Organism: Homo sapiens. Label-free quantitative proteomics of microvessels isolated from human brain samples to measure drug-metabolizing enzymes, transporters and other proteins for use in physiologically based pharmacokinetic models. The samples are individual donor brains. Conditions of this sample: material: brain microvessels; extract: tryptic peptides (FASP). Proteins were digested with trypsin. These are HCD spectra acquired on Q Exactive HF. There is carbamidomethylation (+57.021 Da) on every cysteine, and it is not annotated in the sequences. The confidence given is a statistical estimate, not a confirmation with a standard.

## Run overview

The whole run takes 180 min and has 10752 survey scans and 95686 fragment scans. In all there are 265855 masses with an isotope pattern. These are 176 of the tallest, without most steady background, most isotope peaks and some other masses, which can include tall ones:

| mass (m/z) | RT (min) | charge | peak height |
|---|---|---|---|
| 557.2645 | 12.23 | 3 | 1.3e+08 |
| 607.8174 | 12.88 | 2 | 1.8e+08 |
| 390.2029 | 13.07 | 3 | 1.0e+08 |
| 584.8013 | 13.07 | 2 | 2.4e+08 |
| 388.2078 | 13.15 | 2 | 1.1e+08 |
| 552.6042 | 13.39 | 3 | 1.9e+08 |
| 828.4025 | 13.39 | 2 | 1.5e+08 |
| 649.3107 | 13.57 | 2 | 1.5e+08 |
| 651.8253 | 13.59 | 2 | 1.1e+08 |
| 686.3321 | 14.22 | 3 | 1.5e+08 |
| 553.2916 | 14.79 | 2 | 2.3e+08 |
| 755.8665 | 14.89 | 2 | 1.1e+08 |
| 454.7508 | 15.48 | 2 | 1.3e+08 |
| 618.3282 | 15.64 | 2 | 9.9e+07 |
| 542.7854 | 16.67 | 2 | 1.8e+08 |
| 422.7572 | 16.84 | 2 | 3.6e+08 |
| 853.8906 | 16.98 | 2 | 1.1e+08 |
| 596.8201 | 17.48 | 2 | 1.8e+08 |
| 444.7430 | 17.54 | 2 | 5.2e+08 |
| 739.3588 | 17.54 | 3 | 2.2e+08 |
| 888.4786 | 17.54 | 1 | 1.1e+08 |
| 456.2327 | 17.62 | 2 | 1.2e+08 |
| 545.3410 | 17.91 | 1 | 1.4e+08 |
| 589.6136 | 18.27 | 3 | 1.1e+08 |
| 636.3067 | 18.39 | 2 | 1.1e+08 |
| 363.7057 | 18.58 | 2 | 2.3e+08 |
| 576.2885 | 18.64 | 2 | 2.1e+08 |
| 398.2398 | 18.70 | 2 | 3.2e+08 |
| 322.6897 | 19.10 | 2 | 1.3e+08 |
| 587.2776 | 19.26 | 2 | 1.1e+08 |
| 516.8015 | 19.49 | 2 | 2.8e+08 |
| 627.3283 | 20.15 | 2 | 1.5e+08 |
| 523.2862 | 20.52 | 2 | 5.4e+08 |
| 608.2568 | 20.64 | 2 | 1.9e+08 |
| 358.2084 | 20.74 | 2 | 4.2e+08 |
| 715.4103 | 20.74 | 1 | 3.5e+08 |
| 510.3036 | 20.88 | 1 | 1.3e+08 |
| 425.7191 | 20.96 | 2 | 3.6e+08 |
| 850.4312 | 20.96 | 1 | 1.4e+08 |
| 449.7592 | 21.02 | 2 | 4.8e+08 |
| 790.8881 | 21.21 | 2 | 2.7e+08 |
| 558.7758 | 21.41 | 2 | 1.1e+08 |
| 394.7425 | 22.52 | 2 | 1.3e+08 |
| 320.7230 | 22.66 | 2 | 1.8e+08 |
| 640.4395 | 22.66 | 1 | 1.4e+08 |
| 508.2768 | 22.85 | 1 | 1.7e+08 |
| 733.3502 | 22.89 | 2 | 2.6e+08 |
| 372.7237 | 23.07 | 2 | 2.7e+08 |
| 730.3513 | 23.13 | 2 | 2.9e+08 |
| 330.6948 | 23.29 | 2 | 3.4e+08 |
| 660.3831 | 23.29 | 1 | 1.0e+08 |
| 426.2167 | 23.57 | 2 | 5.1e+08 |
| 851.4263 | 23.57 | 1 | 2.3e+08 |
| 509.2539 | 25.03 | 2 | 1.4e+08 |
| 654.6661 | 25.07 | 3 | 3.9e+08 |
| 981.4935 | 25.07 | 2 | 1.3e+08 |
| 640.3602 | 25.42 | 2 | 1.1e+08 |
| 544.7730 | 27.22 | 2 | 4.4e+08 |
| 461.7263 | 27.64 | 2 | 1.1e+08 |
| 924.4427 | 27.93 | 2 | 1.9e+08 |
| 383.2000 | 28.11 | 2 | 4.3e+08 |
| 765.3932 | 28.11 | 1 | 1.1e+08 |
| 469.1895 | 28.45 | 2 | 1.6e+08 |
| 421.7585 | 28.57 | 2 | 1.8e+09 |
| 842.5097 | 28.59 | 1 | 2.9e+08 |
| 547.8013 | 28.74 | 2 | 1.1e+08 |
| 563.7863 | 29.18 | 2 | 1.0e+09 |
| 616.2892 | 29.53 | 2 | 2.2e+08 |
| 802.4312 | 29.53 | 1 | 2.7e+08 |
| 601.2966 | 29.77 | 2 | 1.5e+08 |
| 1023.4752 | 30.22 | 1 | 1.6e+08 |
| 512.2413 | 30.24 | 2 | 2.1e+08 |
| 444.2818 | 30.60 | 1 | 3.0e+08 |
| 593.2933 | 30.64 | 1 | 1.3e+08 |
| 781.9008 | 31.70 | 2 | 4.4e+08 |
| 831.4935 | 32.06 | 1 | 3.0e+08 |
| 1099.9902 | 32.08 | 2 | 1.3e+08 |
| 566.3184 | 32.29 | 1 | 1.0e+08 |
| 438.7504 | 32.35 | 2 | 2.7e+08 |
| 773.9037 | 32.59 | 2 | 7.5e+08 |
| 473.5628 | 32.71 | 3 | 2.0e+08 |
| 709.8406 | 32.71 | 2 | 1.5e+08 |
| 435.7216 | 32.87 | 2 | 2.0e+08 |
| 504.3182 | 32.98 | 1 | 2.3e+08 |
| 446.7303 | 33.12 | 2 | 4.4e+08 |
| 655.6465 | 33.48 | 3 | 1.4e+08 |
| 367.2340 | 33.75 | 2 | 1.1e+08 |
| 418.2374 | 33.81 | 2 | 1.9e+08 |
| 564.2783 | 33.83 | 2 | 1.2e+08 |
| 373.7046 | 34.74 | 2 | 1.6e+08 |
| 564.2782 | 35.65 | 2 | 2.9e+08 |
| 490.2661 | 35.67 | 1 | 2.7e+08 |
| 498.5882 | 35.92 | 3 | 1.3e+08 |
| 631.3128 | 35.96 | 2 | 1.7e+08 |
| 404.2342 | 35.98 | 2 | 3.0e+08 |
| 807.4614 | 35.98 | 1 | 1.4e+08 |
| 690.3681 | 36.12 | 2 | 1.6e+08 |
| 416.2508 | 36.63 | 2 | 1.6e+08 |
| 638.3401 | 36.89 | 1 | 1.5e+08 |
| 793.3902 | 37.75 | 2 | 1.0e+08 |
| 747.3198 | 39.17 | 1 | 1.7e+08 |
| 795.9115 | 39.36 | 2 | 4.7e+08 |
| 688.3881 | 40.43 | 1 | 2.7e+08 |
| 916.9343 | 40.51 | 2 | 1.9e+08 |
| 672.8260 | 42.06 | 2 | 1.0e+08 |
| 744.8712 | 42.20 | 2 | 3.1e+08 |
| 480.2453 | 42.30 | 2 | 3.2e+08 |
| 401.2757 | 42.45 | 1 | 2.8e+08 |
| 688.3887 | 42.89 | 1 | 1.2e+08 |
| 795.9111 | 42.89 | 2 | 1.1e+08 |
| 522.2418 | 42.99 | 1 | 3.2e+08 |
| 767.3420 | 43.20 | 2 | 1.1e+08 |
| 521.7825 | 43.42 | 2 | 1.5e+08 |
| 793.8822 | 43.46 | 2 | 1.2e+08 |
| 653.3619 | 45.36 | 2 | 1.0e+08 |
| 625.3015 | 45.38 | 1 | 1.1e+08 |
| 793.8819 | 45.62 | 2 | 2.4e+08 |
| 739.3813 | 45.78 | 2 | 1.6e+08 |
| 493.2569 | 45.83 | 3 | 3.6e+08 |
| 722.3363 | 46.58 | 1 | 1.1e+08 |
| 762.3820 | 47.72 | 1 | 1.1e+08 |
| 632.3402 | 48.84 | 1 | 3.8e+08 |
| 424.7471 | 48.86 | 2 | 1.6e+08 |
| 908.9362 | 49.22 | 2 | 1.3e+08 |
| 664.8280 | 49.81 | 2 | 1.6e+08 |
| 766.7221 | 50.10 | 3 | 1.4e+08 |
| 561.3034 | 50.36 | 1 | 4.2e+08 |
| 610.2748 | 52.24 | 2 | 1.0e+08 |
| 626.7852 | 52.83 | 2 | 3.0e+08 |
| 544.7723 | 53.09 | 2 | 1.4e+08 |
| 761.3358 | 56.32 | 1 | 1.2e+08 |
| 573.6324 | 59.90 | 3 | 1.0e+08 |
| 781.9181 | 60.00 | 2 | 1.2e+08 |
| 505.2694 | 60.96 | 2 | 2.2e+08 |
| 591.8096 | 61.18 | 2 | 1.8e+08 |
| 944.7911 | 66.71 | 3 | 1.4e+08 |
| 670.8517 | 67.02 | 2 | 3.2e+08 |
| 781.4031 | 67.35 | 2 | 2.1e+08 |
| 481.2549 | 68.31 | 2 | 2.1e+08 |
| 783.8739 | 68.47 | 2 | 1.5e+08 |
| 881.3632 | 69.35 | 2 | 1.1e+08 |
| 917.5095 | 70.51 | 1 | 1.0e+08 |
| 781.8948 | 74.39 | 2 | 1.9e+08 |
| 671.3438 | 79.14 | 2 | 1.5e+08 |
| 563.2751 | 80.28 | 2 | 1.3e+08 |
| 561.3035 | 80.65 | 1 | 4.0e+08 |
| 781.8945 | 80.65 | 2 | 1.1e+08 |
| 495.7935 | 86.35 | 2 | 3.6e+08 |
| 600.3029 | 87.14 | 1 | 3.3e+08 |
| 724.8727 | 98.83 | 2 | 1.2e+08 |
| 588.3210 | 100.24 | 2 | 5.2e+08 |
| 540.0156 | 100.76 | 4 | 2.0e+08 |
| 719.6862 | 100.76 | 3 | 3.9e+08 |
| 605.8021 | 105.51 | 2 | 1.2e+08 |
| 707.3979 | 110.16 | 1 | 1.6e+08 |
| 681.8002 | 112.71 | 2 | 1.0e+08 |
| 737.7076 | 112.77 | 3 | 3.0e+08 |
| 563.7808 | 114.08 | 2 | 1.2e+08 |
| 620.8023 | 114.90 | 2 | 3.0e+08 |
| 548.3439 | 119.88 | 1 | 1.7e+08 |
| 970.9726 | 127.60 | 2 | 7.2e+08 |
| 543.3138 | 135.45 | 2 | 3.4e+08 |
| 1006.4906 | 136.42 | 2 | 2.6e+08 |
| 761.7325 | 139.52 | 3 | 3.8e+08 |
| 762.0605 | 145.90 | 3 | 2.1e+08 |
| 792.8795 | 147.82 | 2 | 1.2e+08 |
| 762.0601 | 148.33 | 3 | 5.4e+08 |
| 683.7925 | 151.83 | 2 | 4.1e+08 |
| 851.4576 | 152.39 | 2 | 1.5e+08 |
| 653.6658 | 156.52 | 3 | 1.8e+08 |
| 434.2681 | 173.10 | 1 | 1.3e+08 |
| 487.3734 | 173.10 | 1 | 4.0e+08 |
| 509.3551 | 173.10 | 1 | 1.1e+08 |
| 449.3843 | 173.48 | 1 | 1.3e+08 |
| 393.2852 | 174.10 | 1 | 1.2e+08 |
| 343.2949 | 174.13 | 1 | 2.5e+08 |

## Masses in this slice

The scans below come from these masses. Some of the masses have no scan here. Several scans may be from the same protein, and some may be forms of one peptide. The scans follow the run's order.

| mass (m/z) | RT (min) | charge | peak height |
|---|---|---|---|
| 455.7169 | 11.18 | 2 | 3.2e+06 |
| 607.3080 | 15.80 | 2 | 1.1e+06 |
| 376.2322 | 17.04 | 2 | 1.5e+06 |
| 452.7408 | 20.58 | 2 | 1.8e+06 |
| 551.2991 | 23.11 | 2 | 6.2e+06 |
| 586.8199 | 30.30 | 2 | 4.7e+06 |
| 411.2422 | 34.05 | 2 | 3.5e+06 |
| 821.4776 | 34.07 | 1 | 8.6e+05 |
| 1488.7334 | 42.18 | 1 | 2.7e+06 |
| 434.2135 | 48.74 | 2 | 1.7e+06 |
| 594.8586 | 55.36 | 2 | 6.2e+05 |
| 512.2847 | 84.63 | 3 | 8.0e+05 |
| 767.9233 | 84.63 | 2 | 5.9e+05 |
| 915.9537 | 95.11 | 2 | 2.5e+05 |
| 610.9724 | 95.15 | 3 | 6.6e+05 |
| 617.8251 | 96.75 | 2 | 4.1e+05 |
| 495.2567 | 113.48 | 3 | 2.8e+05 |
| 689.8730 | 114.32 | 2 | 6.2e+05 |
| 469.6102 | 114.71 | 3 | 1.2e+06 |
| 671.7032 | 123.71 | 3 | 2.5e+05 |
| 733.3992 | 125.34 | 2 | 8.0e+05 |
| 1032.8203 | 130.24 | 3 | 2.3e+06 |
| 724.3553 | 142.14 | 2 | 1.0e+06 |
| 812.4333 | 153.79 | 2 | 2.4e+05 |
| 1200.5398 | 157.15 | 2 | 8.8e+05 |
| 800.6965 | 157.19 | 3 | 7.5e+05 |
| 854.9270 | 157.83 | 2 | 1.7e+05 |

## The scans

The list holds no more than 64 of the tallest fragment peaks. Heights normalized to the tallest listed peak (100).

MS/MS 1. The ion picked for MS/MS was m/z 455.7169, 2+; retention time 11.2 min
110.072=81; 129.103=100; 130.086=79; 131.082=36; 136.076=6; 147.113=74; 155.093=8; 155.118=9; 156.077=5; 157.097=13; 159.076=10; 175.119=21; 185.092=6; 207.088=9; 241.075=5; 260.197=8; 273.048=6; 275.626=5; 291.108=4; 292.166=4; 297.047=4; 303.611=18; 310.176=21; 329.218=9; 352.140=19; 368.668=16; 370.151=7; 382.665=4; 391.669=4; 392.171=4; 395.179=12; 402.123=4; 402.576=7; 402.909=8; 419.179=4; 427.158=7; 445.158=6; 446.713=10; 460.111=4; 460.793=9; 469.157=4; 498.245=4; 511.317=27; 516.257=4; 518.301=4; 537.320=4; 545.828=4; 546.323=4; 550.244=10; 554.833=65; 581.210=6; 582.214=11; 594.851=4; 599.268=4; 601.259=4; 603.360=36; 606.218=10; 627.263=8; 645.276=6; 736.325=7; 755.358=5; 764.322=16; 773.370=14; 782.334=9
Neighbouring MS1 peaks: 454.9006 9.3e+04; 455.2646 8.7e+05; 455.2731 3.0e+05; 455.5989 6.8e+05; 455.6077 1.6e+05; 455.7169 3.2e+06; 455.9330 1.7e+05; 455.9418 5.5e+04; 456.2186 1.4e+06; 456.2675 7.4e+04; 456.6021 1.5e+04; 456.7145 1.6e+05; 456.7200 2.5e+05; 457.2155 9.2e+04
Ion assignments: no ion series assigned
Likeliest peptide: not identified

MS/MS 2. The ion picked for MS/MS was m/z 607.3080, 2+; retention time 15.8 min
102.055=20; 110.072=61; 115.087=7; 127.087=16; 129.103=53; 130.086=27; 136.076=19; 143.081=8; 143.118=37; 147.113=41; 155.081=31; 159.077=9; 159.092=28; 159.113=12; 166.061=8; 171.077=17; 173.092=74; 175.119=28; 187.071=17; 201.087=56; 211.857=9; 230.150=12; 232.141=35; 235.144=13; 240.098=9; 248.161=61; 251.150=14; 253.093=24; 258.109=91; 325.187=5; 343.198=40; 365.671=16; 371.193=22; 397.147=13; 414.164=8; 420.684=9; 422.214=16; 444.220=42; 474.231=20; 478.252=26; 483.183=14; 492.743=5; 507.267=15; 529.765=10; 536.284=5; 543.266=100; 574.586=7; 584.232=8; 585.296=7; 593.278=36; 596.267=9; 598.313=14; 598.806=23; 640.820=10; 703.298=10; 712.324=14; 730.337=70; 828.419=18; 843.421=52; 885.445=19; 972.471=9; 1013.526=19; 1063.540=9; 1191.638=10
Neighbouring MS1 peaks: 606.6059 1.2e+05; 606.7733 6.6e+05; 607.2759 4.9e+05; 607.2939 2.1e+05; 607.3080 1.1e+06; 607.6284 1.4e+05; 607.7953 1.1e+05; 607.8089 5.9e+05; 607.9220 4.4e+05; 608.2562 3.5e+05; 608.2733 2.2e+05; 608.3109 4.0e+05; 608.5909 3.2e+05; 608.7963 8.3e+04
Ion assignments: {"y1": 147.113, "y2": 248.161, "y4": 478.252, "y5": 593.278, "y6": 730.337, "y6²⁺": 365.671, "y7": 843.421, "y7²⁺": 422.214, "y9": 1013.526, "y9²⁺": 507.267, "b2": 201.087, "b3": 258.109, "b4": 371.193, "y1-H2O": 129.103, "y1-NH3": 130.086, "y2-H2O": 230.150, "y6-H2O": 712.324, "b3-H2O": 240.098, "a2": 173.092, "a4": 343.198, "internal EG-CO": 159.077, "internal EG": 187.071, "internal IH": 251.150, "internal HD": 253.093, "internal HDTE": 483.183, "imm E": 102.055, "imm H": 110.072}
Likeliest peptide: AEGIIHDTETK - 99%
Source protein: Stress-70 protein, mitochondrial (HSPA9, P38646)

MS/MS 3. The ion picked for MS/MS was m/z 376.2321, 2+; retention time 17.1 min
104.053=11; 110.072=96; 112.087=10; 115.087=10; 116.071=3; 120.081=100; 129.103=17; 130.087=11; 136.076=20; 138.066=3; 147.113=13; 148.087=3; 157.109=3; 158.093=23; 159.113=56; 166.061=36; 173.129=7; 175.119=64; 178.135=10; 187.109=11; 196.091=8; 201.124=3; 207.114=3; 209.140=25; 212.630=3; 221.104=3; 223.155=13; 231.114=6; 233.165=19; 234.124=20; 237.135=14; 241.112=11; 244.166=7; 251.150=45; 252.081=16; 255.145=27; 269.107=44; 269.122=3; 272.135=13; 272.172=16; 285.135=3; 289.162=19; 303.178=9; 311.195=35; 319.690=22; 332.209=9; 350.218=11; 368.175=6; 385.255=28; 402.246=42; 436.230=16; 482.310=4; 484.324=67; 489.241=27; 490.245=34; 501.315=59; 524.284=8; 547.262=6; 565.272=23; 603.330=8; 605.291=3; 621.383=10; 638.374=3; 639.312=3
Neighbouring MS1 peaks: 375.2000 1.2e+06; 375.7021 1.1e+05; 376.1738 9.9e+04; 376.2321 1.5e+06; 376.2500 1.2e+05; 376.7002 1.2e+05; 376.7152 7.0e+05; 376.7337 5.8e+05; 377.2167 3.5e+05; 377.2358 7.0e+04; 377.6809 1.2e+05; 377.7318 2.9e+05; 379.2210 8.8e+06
Ion assignments: {"y1": 175.119, "y3": 289.162, "y4": 402.246, "y5": 501.315, "y6": 638.374, "y6²⁺": 319.690, "b2": 251.150, "b3": 350.218, "y1-H2O": 157.109, "y1-NH3": 158.093, "y3-NH3": 272.135, "b3-H2O": 332.209, "a2": 223.155, "imm H": 110.072, "imm R-NH3": 112.087}
Likeliest peptide: LHVLGGR - 95%
Source protein: Adenosine 5'-monophosphoramidase HINT1 (HINT1, P49773) (or a close relative)

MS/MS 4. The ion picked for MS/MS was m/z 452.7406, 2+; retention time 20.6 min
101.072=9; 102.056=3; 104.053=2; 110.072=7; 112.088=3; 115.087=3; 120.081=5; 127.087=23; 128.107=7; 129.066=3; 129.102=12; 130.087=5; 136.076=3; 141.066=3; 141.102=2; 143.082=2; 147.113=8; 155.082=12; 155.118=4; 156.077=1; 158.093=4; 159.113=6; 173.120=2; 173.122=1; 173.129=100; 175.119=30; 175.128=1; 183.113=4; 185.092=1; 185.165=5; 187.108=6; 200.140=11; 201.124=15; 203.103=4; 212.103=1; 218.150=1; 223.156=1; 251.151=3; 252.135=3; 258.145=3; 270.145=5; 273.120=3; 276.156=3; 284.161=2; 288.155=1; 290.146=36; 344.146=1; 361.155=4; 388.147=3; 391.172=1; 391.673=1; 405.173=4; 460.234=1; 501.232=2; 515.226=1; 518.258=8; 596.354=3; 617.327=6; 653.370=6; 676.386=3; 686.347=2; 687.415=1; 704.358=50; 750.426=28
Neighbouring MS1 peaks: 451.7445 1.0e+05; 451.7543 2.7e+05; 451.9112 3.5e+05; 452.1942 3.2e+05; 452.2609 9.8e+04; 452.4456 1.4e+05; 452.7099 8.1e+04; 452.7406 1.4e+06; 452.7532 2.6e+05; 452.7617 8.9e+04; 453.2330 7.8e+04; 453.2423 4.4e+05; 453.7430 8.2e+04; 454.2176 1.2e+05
Ion assignments: {"y1": 175.119, "y2": 290.146, "y3": 405.173, "y4": 518.258, "y5": 617.327, "y6": 704.358, "b2": 201.124, "b3": 288.155, "y1-NH3": 158.093, "y2-NH3": 273.120, "y3-NH3": 388.147, "y4-NH3": 501.232, "y6-H2O": 686.347, "b2-H2O": 183.113, "b3-H2O": 270.145, "a2": 173.129, "internal VS-CO": 159.113, "internal VS": 187.108, "internal IDD": 344.146, "imm R-NH3": 112.088}
Likeliest peptide: TVSVIDDR - 99%
Source protein: V-type proton ATPase subunit d 1 (ATP6V0D1, P61421)

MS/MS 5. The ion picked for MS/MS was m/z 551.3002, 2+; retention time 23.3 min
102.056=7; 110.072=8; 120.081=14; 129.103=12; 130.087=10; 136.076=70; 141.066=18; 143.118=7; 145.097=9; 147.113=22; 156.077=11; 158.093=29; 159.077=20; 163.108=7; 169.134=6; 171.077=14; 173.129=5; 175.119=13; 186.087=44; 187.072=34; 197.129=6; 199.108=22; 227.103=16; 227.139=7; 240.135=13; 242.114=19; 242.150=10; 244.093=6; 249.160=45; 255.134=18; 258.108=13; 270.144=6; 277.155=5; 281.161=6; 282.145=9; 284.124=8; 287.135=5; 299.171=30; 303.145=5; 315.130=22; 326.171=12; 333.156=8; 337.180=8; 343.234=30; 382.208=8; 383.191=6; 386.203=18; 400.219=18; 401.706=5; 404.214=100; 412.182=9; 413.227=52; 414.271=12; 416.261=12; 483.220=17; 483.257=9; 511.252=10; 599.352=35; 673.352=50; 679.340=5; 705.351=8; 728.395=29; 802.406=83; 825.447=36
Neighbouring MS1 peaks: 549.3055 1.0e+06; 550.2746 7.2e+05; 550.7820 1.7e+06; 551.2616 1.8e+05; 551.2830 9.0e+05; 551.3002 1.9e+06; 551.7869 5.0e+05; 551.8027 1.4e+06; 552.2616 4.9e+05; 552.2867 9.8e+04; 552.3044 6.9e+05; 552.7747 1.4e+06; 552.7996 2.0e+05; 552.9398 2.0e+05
Ion assignments: {"y1": 147.113, "y3": 343.234, "y4": 414.271, "y6": 599.352, "y7": 728.395, "y8": 825.447, "y8²⁺": 413.227, "b2": 277.155, "y1-H2O": 129.103, "y1-NH3": 130.087, "a2": 249.160, "internal PEG": 284.124, "internal EGQ": 315.130, "internal PEGQ": 412.182, "internal PEGQA": 483.220, "imm E": 102.056, "imm Y": 136.076}
Likeliest peptide: LYPEGQAPVK - 99%
Source protein: Transgelin-2 (TAGLN2, P37802)

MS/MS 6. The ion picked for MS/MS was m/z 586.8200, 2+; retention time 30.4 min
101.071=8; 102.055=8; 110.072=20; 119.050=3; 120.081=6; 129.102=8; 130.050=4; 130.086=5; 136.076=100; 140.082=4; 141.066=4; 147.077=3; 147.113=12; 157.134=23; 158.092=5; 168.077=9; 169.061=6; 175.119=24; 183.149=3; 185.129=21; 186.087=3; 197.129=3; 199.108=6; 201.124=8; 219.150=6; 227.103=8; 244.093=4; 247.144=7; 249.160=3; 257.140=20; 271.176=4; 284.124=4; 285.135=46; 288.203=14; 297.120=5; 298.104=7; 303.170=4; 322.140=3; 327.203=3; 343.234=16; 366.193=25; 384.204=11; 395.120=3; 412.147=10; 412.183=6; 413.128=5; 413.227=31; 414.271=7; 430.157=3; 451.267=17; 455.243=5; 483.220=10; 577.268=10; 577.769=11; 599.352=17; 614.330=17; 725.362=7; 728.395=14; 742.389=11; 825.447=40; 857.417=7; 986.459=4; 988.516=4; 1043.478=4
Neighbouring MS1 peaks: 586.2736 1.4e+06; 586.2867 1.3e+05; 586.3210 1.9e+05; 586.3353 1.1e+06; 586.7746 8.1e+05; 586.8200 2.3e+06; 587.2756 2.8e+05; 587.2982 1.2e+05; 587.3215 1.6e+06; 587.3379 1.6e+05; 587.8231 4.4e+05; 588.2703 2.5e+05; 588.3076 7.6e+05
Against scan 5, the neutral mass is about 71.04 Da heavier. The peaks in common include scan 5's y1, y3, y4, y6, y7, y8 and y8²⁺.
Ion assignments: {"y1": 147.113, "y3": 343.234, "y4": 414.271, "y6": 599.352, "y7": 728.395, "y8": 825.447, "y8²⁺": 413.227, "y9": 988.516, "b2": 185.129, "y1-H2O": 129.102, "y1-NH3": 130.086, "a2": 157.134, "internal PEG": 284.124, "internal PEGQ": 412.183, "internal PEGQA": 483.220, "imm Q": 101.071, "imm E": 102.055, "imm Y": 136.076}
Likeliest peptide: ALYPEGQAPVK - 99%
Source protein: Transgelin-2 (TAGLN2, P37802)

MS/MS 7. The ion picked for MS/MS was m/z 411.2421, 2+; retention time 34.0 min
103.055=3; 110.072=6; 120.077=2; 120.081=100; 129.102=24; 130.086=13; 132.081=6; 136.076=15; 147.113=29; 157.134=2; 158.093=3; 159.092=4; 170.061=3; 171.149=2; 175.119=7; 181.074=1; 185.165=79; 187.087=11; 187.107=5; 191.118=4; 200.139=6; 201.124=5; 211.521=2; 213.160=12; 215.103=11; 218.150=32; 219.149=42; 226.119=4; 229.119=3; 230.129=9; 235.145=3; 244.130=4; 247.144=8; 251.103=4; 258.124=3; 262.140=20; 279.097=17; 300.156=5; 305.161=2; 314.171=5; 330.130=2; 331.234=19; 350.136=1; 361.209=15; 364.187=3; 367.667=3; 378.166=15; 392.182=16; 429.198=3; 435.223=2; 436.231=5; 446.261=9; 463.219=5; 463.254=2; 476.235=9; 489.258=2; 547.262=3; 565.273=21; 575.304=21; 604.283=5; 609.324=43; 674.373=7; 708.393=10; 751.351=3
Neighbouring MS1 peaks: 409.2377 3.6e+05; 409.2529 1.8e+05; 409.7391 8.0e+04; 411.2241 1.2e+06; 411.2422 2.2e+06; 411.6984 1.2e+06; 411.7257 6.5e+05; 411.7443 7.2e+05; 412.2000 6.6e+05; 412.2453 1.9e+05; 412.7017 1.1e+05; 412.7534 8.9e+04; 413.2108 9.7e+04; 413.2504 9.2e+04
Ion assignments: {"y1": 147.113, "y2": 218.150, "y3": 331.234, "y4": 446.261, "y5": 609.324, "y6": 708.393, "b2": 213.160, "y1-H2O": 129.102, "y1-NH3": 130.086, "y2-H2O": 200.139, "y2-NH3": 201.124, "a2": 185.165, "internal DIA": 300.156, "internal VYD": 378.166, "internal YDI": 392.182, "internal YDIA": 463.219, "imm Y": 136.076}
Likeliest peptide: LVYDIAK - 99%
Source protein: Ras-related protein Rab-11B (RAB11B, Q15907) (or a close relative)

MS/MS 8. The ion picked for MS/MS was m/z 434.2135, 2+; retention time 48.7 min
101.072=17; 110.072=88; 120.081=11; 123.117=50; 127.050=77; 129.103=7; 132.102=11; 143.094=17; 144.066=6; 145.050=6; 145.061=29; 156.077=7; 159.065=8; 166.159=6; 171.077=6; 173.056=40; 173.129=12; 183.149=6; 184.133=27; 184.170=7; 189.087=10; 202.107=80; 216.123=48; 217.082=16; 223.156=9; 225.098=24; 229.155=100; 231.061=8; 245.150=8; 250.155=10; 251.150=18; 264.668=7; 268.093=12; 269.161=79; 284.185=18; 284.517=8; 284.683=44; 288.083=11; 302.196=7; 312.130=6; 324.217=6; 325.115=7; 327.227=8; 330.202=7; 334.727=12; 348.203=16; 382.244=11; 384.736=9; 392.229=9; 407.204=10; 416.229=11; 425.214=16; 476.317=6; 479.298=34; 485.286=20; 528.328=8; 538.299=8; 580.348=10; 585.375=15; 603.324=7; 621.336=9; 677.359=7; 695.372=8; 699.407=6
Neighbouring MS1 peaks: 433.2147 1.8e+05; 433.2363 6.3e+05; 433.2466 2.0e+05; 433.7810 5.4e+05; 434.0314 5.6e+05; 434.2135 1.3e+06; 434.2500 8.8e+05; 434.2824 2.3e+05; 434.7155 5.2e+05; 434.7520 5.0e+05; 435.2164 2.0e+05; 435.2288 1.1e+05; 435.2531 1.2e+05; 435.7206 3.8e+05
Ion assignments: {"y1": 132.102, "y2": 269.161, "y3": 382.244, "y4": 479.298, "y5": 580.348, "y6": 695.372, "b2": 173.056, "b3": 288.083, "y2-H2O": 251.150, "y6-H2O": 677.359, "a2": 145.061, "internal PLH": 348.203, "imm H": 110.072}
Likeliest peptide: GDDTPLHL - 99%
Source protein: Scaffold protein ILK (ILK, Q13418)

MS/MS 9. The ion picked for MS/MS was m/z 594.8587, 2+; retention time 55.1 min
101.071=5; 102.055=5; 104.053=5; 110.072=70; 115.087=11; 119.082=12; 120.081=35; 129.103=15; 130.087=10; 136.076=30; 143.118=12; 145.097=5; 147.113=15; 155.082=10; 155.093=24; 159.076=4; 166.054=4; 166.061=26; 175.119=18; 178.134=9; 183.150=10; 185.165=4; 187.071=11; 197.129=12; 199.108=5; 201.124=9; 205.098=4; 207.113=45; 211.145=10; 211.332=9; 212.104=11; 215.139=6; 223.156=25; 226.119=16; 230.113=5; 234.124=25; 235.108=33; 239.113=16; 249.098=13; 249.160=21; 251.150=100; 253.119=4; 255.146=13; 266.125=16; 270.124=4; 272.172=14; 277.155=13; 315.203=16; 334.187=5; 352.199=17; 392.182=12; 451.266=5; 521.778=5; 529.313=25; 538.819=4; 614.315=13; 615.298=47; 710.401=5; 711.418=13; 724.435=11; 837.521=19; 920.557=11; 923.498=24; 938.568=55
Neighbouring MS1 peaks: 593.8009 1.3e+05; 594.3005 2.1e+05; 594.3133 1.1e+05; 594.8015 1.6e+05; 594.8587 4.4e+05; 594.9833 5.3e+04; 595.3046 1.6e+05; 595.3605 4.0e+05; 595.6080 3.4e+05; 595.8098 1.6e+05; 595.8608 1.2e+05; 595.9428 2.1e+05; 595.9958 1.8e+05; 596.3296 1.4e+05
Ion assignments: {"y1": 175.119, "y2": 272.172, "y6": 724.435, "y7": 837.521, "y8": 938.568, "b2": 251.150, "b3": 352.199, "y2-NH3": 255.146, "y8-H2O": 920.557, "y9-H2O²⁺": 529.313, "b3-H2O": 334.187, "a2": 223.156, "imm E": 102.055, "imm H": 110.072}
Likeliest peptide: LHTLEPLIPR - 99%
Source protein: Scaffold protein ILK (ILK, Q13418)

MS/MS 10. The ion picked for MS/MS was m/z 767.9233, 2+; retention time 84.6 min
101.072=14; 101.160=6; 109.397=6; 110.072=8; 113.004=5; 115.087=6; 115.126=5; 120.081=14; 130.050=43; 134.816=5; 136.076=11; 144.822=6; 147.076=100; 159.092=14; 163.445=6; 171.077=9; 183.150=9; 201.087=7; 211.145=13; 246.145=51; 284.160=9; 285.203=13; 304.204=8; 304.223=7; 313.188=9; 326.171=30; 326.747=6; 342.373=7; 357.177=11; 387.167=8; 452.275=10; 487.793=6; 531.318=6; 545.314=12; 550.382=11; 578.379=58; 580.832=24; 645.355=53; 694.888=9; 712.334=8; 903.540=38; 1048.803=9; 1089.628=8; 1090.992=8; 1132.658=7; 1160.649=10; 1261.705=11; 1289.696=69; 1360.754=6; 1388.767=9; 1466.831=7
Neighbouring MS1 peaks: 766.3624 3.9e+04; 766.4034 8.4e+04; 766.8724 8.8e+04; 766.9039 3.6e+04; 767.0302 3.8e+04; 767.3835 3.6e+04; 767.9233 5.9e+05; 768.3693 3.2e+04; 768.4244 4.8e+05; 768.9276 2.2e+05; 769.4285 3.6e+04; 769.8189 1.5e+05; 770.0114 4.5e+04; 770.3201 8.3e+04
Ion assignments: {"y1": 147.076, "y2": 246.145, "b2": 285.203, "b5": 578.379, "b8": 903.540, "b8²⁺": 452.275, "b9": 1089.628, "b9²⁺": 545.314, "b10": 1160.649, "b10²⁺": 580.832, "b11": 1289.696, "b11²⁺": 645.355, "b12": 1388.767, "b12²⁺": 694.888, "y1-NH3": 130.050, "y3-H2O": 357.177, "a5": 550.382, "a10": 1132.658, "a11": 1261.705, "internal PL-CO": 183.150, "internal AE": 201.087, "internal PL": 211.145, "internal PLD": 326.171, "internal WAE": 387.167, "internal PLDWAE": 712.334, "imm Q": 101.072, "imm W": 159.092}
Likeliest peptide: RKPPVPLDWAEVQ - 99%
Source protein: SUMO-activating enzyme subunit 2 (UBA2, Q9UBT2)

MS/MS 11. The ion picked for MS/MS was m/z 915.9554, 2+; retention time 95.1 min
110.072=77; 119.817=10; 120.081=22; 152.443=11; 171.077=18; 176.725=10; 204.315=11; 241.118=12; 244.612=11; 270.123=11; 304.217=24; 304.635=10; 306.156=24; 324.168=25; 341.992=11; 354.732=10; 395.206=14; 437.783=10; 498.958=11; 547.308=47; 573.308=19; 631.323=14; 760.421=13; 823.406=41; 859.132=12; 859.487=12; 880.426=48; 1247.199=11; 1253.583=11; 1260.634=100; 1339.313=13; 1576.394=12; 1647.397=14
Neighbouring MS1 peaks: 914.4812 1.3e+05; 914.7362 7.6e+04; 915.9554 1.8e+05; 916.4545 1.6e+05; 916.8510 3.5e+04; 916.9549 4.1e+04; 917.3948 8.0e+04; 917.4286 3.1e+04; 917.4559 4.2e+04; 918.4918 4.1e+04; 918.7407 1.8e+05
Ion assignments: {"y5": 547.308, "y7": 760.421, "y8": 859.487, "b3": 324.168, "b4": 395.206, "b3-H2O": 306.156, "imm H": 110.072, "imm F": 120.081}
Likeliest peptide: SVHAEDWFVVNPTTTK - 90%
Source protein: Zinc finger protein 512 (ZNF512, Q96ME7)

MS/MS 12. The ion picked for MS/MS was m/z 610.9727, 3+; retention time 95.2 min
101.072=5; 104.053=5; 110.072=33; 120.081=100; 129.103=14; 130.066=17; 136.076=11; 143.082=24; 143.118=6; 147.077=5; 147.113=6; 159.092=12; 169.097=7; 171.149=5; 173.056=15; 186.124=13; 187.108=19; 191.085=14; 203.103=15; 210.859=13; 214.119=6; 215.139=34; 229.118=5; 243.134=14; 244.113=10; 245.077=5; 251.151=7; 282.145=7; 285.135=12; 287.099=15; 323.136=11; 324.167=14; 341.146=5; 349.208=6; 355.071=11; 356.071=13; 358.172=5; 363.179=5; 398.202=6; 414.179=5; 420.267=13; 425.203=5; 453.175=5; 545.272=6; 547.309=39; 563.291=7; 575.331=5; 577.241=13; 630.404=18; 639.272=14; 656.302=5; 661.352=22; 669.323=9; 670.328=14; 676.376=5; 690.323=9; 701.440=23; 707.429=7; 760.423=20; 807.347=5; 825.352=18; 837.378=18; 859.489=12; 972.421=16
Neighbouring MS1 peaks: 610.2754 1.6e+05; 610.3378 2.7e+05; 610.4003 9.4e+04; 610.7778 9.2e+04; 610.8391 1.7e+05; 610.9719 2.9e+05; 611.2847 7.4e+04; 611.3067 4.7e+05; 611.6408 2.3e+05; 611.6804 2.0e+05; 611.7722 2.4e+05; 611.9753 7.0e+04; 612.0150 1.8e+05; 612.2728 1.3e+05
The same neutral mass as scan 11, in a different charge state and at about the same time. Recurring here: scan 11's b3, y5, y7 and y8.
Ion assignments: {"y1": 147.113, "y3": 349.208, "y5": 547.309, "y6": 661.352, "y7": 760.423, "y8": 859.489, "b2": 187.108, "b3": 324.167, "b6": 639.272, "b7": 825.352, "b8": 972.421, "y1-H2O": 129.103, "b2-H2O": 169.097, "b7-H2O": 807.347, "internal VN-CO": 186.124, "internal TT": 203.103, "internal VN": 214.119, "internal ED": 245.077, "internal HAED": 453.175, "imm H": 110.072, "imm F": 120.081, "imm W": 159.092}
Likeliest peptide: SVHAEDWFVVNPTTTK - 99%
Source protein: Zinc finger protein 512 (ZNF512, Q96ME7)

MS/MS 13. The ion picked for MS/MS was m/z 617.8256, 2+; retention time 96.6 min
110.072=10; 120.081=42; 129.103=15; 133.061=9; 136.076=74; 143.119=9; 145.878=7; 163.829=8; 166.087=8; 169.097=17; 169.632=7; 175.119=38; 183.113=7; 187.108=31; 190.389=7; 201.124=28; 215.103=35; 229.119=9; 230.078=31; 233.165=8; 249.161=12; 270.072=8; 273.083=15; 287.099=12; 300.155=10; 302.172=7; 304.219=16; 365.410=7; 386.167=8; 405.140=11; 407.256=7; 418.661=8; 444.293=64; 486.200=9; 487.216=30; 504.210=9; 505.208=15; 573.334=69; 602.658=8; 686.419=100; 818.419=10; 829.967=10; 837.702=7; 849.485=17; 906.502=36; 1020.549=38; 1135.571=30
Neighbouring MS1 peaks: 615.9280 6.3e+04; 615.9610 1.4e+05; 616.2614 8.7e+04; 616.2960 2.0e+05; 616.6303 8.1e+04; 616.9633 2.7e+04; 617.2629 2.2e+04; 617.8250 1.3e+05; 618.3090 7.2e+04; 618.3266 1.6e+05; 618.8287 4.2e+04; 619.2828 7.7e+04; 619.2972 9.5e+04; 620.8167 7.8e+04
Ion assignments: {"y1": 175.119, "y4": 444.293, "y5": 573.334, "y6": 686.419, "y7": 849.485, "y8": 906.502, "y9": 1020.549, "y10": 1135.571, "b2": 215.103, "b4": 386.167, "a2": 187.108, "internal DN": 230.078, "internal DNG": 287.099, "internal LEG": 300.155, "imm Y": 136.076}
Likeliest peptide: VDNGYLEGLVR - 99%
Source protein: V-type proton ATPase subunit d 1 (ATP6V0D1, P61421)

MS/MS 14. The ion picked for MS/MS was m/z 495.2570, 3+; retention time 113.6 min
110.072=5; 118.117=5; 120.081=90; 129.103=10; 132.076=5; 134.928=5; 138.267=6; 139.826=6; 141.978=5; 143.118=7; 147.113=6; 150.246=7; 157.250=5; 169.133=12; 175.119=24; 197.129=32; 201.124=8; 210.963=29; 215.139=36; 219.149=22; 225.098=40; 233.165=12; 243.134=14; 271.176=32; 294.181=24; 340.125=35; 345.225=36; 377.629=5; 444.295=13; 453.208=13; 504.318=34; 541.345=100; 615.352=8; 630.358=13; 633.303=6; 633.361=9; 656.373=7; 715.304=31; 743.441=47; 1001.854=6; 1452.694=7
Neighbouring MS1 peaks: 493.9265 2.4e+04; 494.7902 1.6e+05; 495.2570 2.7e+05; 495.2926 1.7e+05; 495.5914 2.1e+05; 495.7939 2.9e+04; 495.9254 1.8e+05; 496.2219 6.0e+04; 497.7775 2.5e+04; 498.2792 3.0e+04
Ion assignments: {"y1": 175.119, "y3": 345.225, "y4": 444.295, "y5": 541.345, "y5²⁺": 271.176, "y6": 656.373, "b2": 225.098, "b3": 340.125, "b4": 453.208, "b6": 715.304, "internal PV-CO": 169.133, "internal PV": 197.129, "imm H": 110.072, "imm F": 120.081}
Likeliest peptide: SHDLFDIDPVVAR - 99%
Source protein: E3 ubiquitin-protein ligase TRIP12 (TRIP12, Q14669)

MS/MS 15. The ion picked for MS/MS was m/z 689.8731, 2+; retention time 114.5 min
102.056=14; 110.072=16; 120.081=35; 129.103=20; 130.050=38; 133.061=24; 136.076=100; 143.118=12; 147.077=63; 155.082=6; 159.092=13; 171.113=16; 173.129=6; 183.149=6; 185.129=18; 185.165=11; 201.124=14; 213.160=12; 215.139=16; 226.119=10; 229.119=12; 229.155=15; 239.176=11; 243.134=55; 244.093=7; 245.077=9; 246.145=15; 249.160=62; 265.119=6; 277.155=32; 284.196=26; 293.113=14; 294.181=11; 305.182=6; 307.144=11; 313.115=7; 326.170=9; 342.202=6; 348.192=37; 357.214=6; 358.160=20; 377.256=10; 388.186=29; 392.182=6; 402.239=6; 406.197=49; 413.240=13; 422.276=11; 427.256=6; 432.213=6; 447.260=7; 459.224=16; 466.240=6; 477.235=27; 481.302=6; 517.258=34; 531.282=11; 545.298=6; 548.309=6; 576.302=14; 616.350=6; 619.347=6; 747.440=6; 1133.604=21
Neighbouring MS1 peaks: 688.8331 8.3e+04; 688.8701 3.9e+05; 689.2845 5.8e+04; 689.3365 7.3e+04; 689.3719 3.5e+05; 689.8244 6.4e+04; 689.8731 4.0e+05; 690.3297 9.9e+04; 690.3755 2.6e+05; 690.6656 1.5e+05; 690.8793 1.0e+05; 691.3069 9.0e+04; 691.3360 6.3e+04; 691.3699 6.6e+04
Compared with scan 10, the neutral mass is about 156.10 Da lighter. Shared peaks include scan 10's y1 and y2. Moved by the same mass: that scan's b5 to 422.276 (b4 here), b8 to 747.440 (b7 here), b11 to 1133.604 (b10 here).
Ion assignments: {"y1": 147.077, "y2": 246.145, "b4": 422.276, "b7": 747.440, "b10": 1133.604, "y1-NH3": 130.050, "y2-NH3": 229.119, "y3-NH3": 358.160, "imm E": 102.056, "imm W": 159.092}
Likeliest peptide: KPPVPLDWAEVQ - 75%
Source protein: SUMO-activating enzyme subunit 2 (UBA2, Q9UBT2), if the peptide is right

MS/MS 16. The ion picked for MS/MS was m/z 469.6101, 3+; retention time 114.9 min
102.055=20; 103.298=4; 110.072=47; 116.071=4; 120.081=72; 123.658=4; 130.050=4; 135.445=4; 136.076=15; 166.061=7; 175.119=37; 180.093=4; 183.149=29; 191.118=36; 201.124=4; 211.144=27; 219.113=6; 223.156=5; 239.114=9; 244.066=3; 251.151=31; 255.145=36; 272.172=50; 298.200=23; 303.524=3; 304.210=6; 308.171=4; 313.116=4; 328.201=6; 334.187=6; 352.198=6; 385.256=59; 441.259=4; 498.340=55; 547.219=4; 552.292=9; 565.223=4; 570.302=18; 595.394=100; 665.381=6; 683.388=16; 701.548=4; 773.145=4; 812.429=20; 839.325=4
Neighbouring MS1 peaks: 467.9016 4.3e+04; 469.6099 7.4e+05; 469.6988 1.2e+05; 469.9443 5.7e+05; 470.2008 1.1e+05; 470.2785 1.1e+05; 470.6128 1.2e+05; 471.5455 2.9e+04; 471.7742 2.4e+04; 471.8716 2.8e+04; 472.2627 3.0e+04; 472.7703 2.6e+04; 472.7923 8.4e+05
Relative to scan 9, the neutral mass is about 218.11 Da heavier. Recurring here: scan 9's y1 and y2. Moved by the same mass: that scan's b3 to 570.302 (b5 here).
Ion assignments: {"y1": 175.119, "y2": 272.172, "y3": 385.256, "y4": 498.340, "y5": 595.394, "y5²⁺": 298.200, "b2": 219.113, "b5": 570.302, "b6": 683.388, "b7": 812.429, "y2-NH3": 255.145, "b5-H2O": 552.292, "b6-H2O": 665.381, "a2": 191.118, "internal PL-CO": 183.149, "internal PL": 211.144, "internal LH-CO": 223.156, "internal HT": 239.114, "internal LH": 251.151, "internal LHT-H2O": 334.187, "internal LHT": 352.198, "imm E": 102.055, "imm H": 110.072, "imm F": 120.081}
Likeliest peptide: AFLHTLEPLIPR - 99%
Source protein: Scaffold protein ILK (ILK, Q13418)

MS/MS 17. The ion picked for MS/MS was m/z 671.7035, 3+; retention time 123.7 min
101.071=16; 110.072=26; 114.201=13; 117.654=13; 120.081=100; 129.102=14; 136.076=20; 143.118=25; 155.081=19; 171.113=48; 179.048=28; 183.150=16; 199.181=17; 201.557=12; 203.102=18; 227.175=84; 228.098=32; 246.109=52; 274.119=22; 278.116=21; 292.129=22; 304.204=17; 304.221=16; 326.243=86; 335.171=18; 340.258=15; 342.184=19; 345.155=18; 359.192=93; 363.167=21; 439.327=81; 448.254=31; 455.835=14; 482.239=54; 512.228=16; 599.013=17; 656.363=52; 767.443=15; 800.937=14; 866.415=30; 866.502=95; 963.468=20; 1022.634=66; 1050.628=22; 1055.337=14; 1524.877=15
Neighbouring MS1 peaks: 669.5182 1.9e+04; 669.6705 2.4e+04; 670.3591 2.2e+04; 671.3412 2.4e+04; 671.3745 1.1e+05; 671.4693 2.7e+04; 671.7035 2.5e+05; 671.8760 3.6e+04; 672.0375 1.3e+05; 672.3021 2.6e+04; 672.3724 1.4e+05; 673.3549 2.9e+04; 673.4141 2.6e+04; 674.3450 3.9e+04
Ion assignments: {"y1": 179.048, "y2": 278.116, "y4": 512.228, "y8": 866.415, "y9": 963.468, "y9²⁺": 482.239, "y15²⁺": 800.937, "b2": 171.113, "b10": 1050.628, "a2": 143.118, "a10": 1022.634, "imm H": 110.072}
Likeliest peptide: VALEGLRPTIPPGISPHVC - 90%
Source protein: Scaffold protein ILK (ILK, Q13418)

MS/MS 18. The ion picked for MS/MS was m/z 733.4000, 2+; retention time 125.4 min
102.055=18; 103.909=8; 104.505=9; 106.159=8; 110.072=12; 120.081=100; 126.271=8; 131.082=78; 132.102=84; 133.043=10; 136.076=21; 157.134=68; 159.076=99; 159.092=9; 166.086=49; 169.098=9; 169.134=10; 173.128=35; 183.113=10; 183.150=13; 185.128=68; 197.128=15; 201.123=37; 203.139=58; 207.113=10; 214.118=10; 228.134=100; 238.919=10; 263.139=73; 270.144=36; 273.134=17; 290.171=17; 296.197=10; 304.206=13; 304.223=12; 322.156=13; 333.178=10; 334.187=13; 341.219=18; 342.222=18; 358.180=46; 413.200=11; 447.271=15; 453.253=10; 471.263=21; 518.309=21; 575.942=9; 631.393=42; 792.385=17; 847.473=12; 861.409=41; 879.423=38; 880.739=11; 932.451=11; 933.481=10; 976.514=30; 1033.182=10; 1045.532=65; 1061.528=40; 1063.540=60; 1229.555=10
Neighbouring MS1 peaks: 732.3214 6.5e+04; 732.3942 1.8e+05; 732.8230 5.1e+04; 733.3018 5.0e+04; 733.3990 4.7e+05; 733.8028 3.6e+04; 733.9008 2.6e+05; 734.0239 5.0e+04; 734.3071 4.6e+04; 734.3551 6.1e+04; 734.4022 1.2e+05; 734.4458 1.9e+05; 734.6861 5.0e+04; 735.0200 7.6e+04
Ion assignments: {"y1": 132.102, "y2": 203.139, "y3": 290.171, "b2": 185.128, "b5": 518.309, "b6": 631.393, "b8": 847.473, "b9": 976.514, "b10": 1063.540, "b10-H2O": 1045.532, "a2": 157.134, "internal PVH": 334.187, "internal PVHI": 447.271, "imm E": 102.055, "imm H": 110.072}
Likeliest peptide: IAPVHIDTESISAL - 99%
Source protein: Sister chromatid cohesion protein PDS5 homolog B (PDS5B, Q9NTI5)

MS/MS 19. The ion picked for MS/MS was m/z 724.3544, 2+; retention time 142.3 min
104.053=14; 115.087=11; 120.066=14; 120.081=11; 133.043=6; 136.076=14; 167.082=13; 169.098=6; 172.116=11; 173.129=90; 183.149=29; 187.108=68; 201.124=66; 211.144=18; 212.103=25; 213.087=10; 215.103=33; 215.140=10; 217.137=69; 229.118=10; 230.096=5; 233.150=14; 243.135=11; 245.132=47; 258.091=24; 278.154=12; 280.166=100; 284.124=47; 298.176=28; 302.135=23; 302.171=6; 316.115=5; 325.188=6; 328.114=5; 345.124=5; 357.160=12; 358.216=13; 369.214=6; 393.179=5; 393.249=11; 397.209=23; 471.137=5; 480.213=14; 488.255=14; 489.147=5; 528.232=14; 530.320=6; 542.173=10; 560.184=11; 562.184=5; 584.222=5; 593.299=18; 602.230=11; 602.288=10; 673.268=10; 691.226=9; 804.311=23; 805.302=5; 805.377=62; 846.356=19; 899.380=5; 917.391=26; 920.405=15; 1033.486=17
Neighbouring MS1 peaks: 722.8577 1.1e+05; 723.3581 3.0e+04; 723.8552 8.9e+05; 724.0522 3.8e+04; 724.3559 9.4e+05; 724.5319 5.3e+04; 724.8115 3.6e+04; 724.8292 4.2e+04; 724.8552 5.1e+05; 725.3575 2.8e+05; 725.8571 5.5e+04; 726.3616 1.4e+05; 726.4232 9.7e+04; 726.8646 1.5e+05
Ion assignments: {"y2": 278.154, "y3": 393.179, "y4": 480.213, "y5": 593.299, "y7": 805.377, "y8": 920.405, "y9": 1033.486, "b2": 215.103, "b3": 302.135, "b3-H2O": 284.124, "b4-H2O": 397.209, "a2": 187.108, "internal DPD": 328.114, "internal PDLSD": 528.232, "imm M": 104.053}
Likeliest peptide: DVSLLDPDLSDMK - 99%
Source protein: Kynurenine--oxoglutarate transaminase 3 (KYAT3, Q6YP21)

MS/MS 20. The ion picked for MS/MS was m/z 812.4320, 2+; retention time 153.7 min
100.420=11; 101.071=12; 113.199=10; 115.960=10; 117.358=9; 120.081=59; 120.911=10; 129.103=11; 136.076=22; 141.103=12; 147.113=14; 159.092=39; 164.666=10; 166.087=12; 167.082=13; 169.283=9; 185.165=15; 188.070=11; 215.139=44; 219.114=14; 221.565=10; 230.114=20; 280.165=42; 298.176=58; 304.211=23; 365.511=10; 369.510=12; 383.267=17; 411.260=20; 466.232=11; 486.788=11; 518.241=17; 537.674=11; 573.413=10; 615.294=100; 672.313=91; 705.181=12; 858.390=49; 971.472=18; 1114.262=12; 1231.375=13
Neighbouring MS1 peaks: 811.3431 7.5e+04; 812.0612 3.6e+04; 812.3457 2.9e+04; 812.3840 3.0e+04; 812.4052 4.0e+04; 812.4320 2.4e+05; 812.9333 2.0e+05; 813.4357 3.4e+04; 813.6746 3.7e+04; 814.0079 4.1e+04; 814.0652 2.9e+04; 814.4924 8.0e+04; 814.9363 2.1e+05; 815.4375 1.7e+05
Ion assignments: {"y1": 147.113, "y5": 518.241, "y6": 615.294, "y7": 672.313, "y8": 858.390, "y9": 971.472, "y1-H2O": 129.103, "a2": 215.139, "internal IPS-H2O": 280.165, "internal IPS": 298.176, "internal IPSL": 411.260, "imm W": 159.092}
Likeliest peptide: EIPSLILWGPPGCGK - 90%
Source protein: ATPase WRNIP1 (WRNIP1, Q96S55)

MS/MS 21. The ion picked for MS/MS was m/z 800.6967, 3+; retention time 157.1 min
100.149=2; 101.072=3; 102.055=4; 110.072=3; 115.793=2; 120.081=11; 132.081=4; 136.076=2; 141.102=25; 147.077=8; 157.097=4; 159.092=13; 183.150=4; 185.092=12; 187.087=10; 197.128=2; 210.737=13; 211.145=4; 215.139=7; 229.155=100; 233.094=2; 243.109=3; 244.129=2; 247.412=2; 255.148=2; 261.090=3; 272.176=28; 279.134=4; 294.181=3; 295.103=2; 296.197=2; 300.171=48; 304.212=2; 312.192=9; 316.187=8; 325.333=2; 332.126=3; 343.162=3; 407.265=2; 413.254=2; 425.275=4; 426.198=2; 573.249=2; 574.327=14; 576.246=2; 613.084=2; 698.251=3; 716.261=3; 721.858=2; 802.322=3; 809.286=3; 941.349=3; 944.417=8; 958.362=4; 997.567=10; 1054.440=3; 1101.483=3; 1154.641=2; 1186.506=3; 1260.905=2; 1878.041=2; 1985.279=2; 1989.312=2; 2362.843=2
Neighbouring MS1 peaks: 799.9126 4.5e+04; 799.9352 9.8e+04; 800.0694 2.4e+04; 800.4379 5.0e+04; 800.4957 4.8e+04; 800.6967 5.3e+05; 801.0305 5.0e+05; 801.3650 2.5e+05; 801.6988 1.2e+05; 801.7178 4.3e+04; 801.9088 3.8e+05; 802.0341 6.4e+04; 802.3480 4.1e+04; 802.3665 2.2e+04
Ion assignments: {"y2": 229.155, "y3": 316.187, "y9": 944.417, "y11": 1186.506, "b2": 300.171, "b3": 413.254, "b9": 1101.483, "y2-H2O": 211.145, "a2": 272.176, "internal SP-CO": 157.097, "internal SP": 185.092, "internal NQ": 243.109, "internal LDN": 343.162, "imm Q": 101.072, "imm E": 102.055, "imm H": 110.072, "imm F": 120.081, "imm W": 159.092}
Likeliest peptide: LWLDNTENDLNQGDDHGFSPL - 90%
Source protein: Scaffold protein ILK (ILK, Q13418)

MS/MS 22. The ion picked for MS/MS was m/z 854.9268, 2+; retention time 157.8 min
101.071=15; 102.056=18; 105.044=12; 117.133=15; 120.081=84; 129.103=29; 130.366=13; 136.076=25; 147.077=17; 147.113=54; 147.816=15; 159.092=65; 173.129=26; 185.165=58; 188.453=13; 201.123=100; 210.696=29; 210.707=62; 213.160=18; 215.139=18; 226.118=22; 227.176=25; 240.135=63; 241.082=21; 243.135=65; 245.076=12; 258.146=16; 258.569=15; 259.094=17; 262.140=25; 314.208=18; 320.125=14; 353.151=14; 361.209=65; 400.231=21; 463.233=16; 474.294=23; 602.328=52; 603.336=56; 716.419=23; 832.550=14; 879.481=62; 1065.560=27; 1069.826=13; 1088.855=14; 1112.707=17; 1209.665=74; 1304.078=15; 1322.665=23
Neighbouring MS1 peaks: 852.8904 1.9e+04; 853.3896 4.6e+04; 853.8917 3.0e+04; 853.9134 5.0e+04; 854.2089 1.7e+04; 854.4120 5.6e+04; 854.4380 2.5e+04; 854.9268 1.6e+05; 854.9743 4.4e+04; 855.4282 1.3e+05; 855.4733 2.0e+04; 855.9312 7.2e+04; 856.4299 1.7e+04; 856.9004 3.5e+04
Ion assignments: {"y1": 147.113, "y2": 262.140, "y3": 361.209, "y4": 474.294, "y5": 603.336, "y6": 716.419, "y7": 879.481, "y8": 1065.560, "y10": 1322.665, "b3": 258.146, "y1-H2O": 129.103, "b3-H2O": 240.135, "internal WYL": 463.233, "imm Q": 101.071, "imm E": 102.056, "imm Y": 136.076, "imm W": 159.092}
Likeliest peptide: GSLEEQWYLEIVDK - 99%
Source protein: Zinc finger protein 512 (ZNF512, Q96ME7)

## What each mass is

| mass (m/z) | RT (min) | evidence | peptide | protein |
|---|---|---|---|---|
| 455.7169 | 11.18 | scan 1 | unknown | - |
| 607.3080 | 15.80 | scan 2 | AEGIIHDTETK | HSPA9 |
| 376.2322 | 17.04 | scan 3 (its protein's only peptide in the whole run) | LHVLGGR | HINT1 (or a close relative) (rests on one peptide) |
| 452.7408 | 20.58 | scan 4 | TVSVIDDR | ATP6V0D1 |
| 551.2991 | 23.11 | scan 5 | LYPEGQAPVK | TAGLN2 |
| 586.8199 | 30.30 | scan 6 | ALYPEGQAPVK | TAGLN2 |
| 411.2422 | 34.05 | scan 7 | LVYDIAK | RAB11B (or a close relative) |
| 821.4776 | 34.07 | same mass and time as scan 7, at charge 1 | LVYDIAK | RAB11B (or a close relative) |
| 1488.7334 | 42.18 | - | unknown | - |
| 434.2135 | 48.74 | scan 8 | GDDTPLHL | ILK |
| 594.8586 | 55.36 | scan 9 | LHTLEPLIPR | ILK |
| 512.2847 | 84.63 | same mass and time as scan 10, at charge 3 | RKPPVPLDWAEVQ | UBA2 |
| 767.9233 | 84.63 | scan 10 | RKPPVPLDWAEVQ | UBA2 |
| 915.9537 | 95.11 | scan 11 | SVHAEDWFVVNPTTTK | ZNF512 |
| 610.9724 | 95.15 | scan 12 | SVHAEDWFVVNPTTTK | ZNF512 |
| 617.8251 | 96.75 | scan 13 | VDNGYLEGLVR | ATP6V0D1 |
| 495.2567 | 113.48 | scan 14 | SHDLFDIDPVVAR | TRIP12 |
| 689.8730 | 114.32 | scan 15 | KPPVPLDWAEVQ (uncertain) | UBA2, if the peptide is right |
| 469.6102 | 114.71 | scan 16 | AFLHTLEPLIPR | ILK |
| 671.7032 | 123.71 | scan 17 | VALEGLRPTIPPGISPHVC | ILK |
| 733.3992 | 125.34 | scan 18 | IAPVHIDTESISAL | PDS5B |
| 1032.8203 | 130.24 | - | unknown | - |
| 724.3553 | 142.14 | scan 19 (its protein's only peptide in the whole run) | DVSLLDPDLSDMK | KYAT3 (rests on one peptide) |
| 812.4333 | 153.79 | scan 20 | EIPSLILWGPPGCGK | WRNIP1 |
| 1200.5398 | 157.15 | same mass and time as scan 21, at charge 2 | LWLDNTENDLNQGDDHGFSPL | ILK |
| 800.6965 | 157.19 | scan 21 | LWLDNTENDLNQGDDHGFSPL | ILK |
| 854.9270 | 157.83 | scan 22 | GSLEEQWYLEIVDK | ZNF512 |

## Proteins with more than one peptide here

- Scans 4 and 13: 2 peptides of V-type proton ATPase subunit d 1 (ATP6V0D1, P61421). These scans cover residues 11-21 and 66-73 of its 351 residues.
- Scans 5 and 6: 2 peptides of Transgelin-2 (TAGLN2, P37802). These scans cover residues 68-78 of its 199 residues.
- Scans 8, 9, 16, 17 and 21: 5 peptides of Scaffold protein ILK (ILK, Q13418). These scans cover residues 18-38, 66-73, 306-317 and 404-422 of its 452 residues.
- Scans 11, 12 and 22: 2 peptides of Zinc finger protein 512 (ZNF512, Q96ME7). These scans cover residues 153-166 and 461-476 of its 567 residues.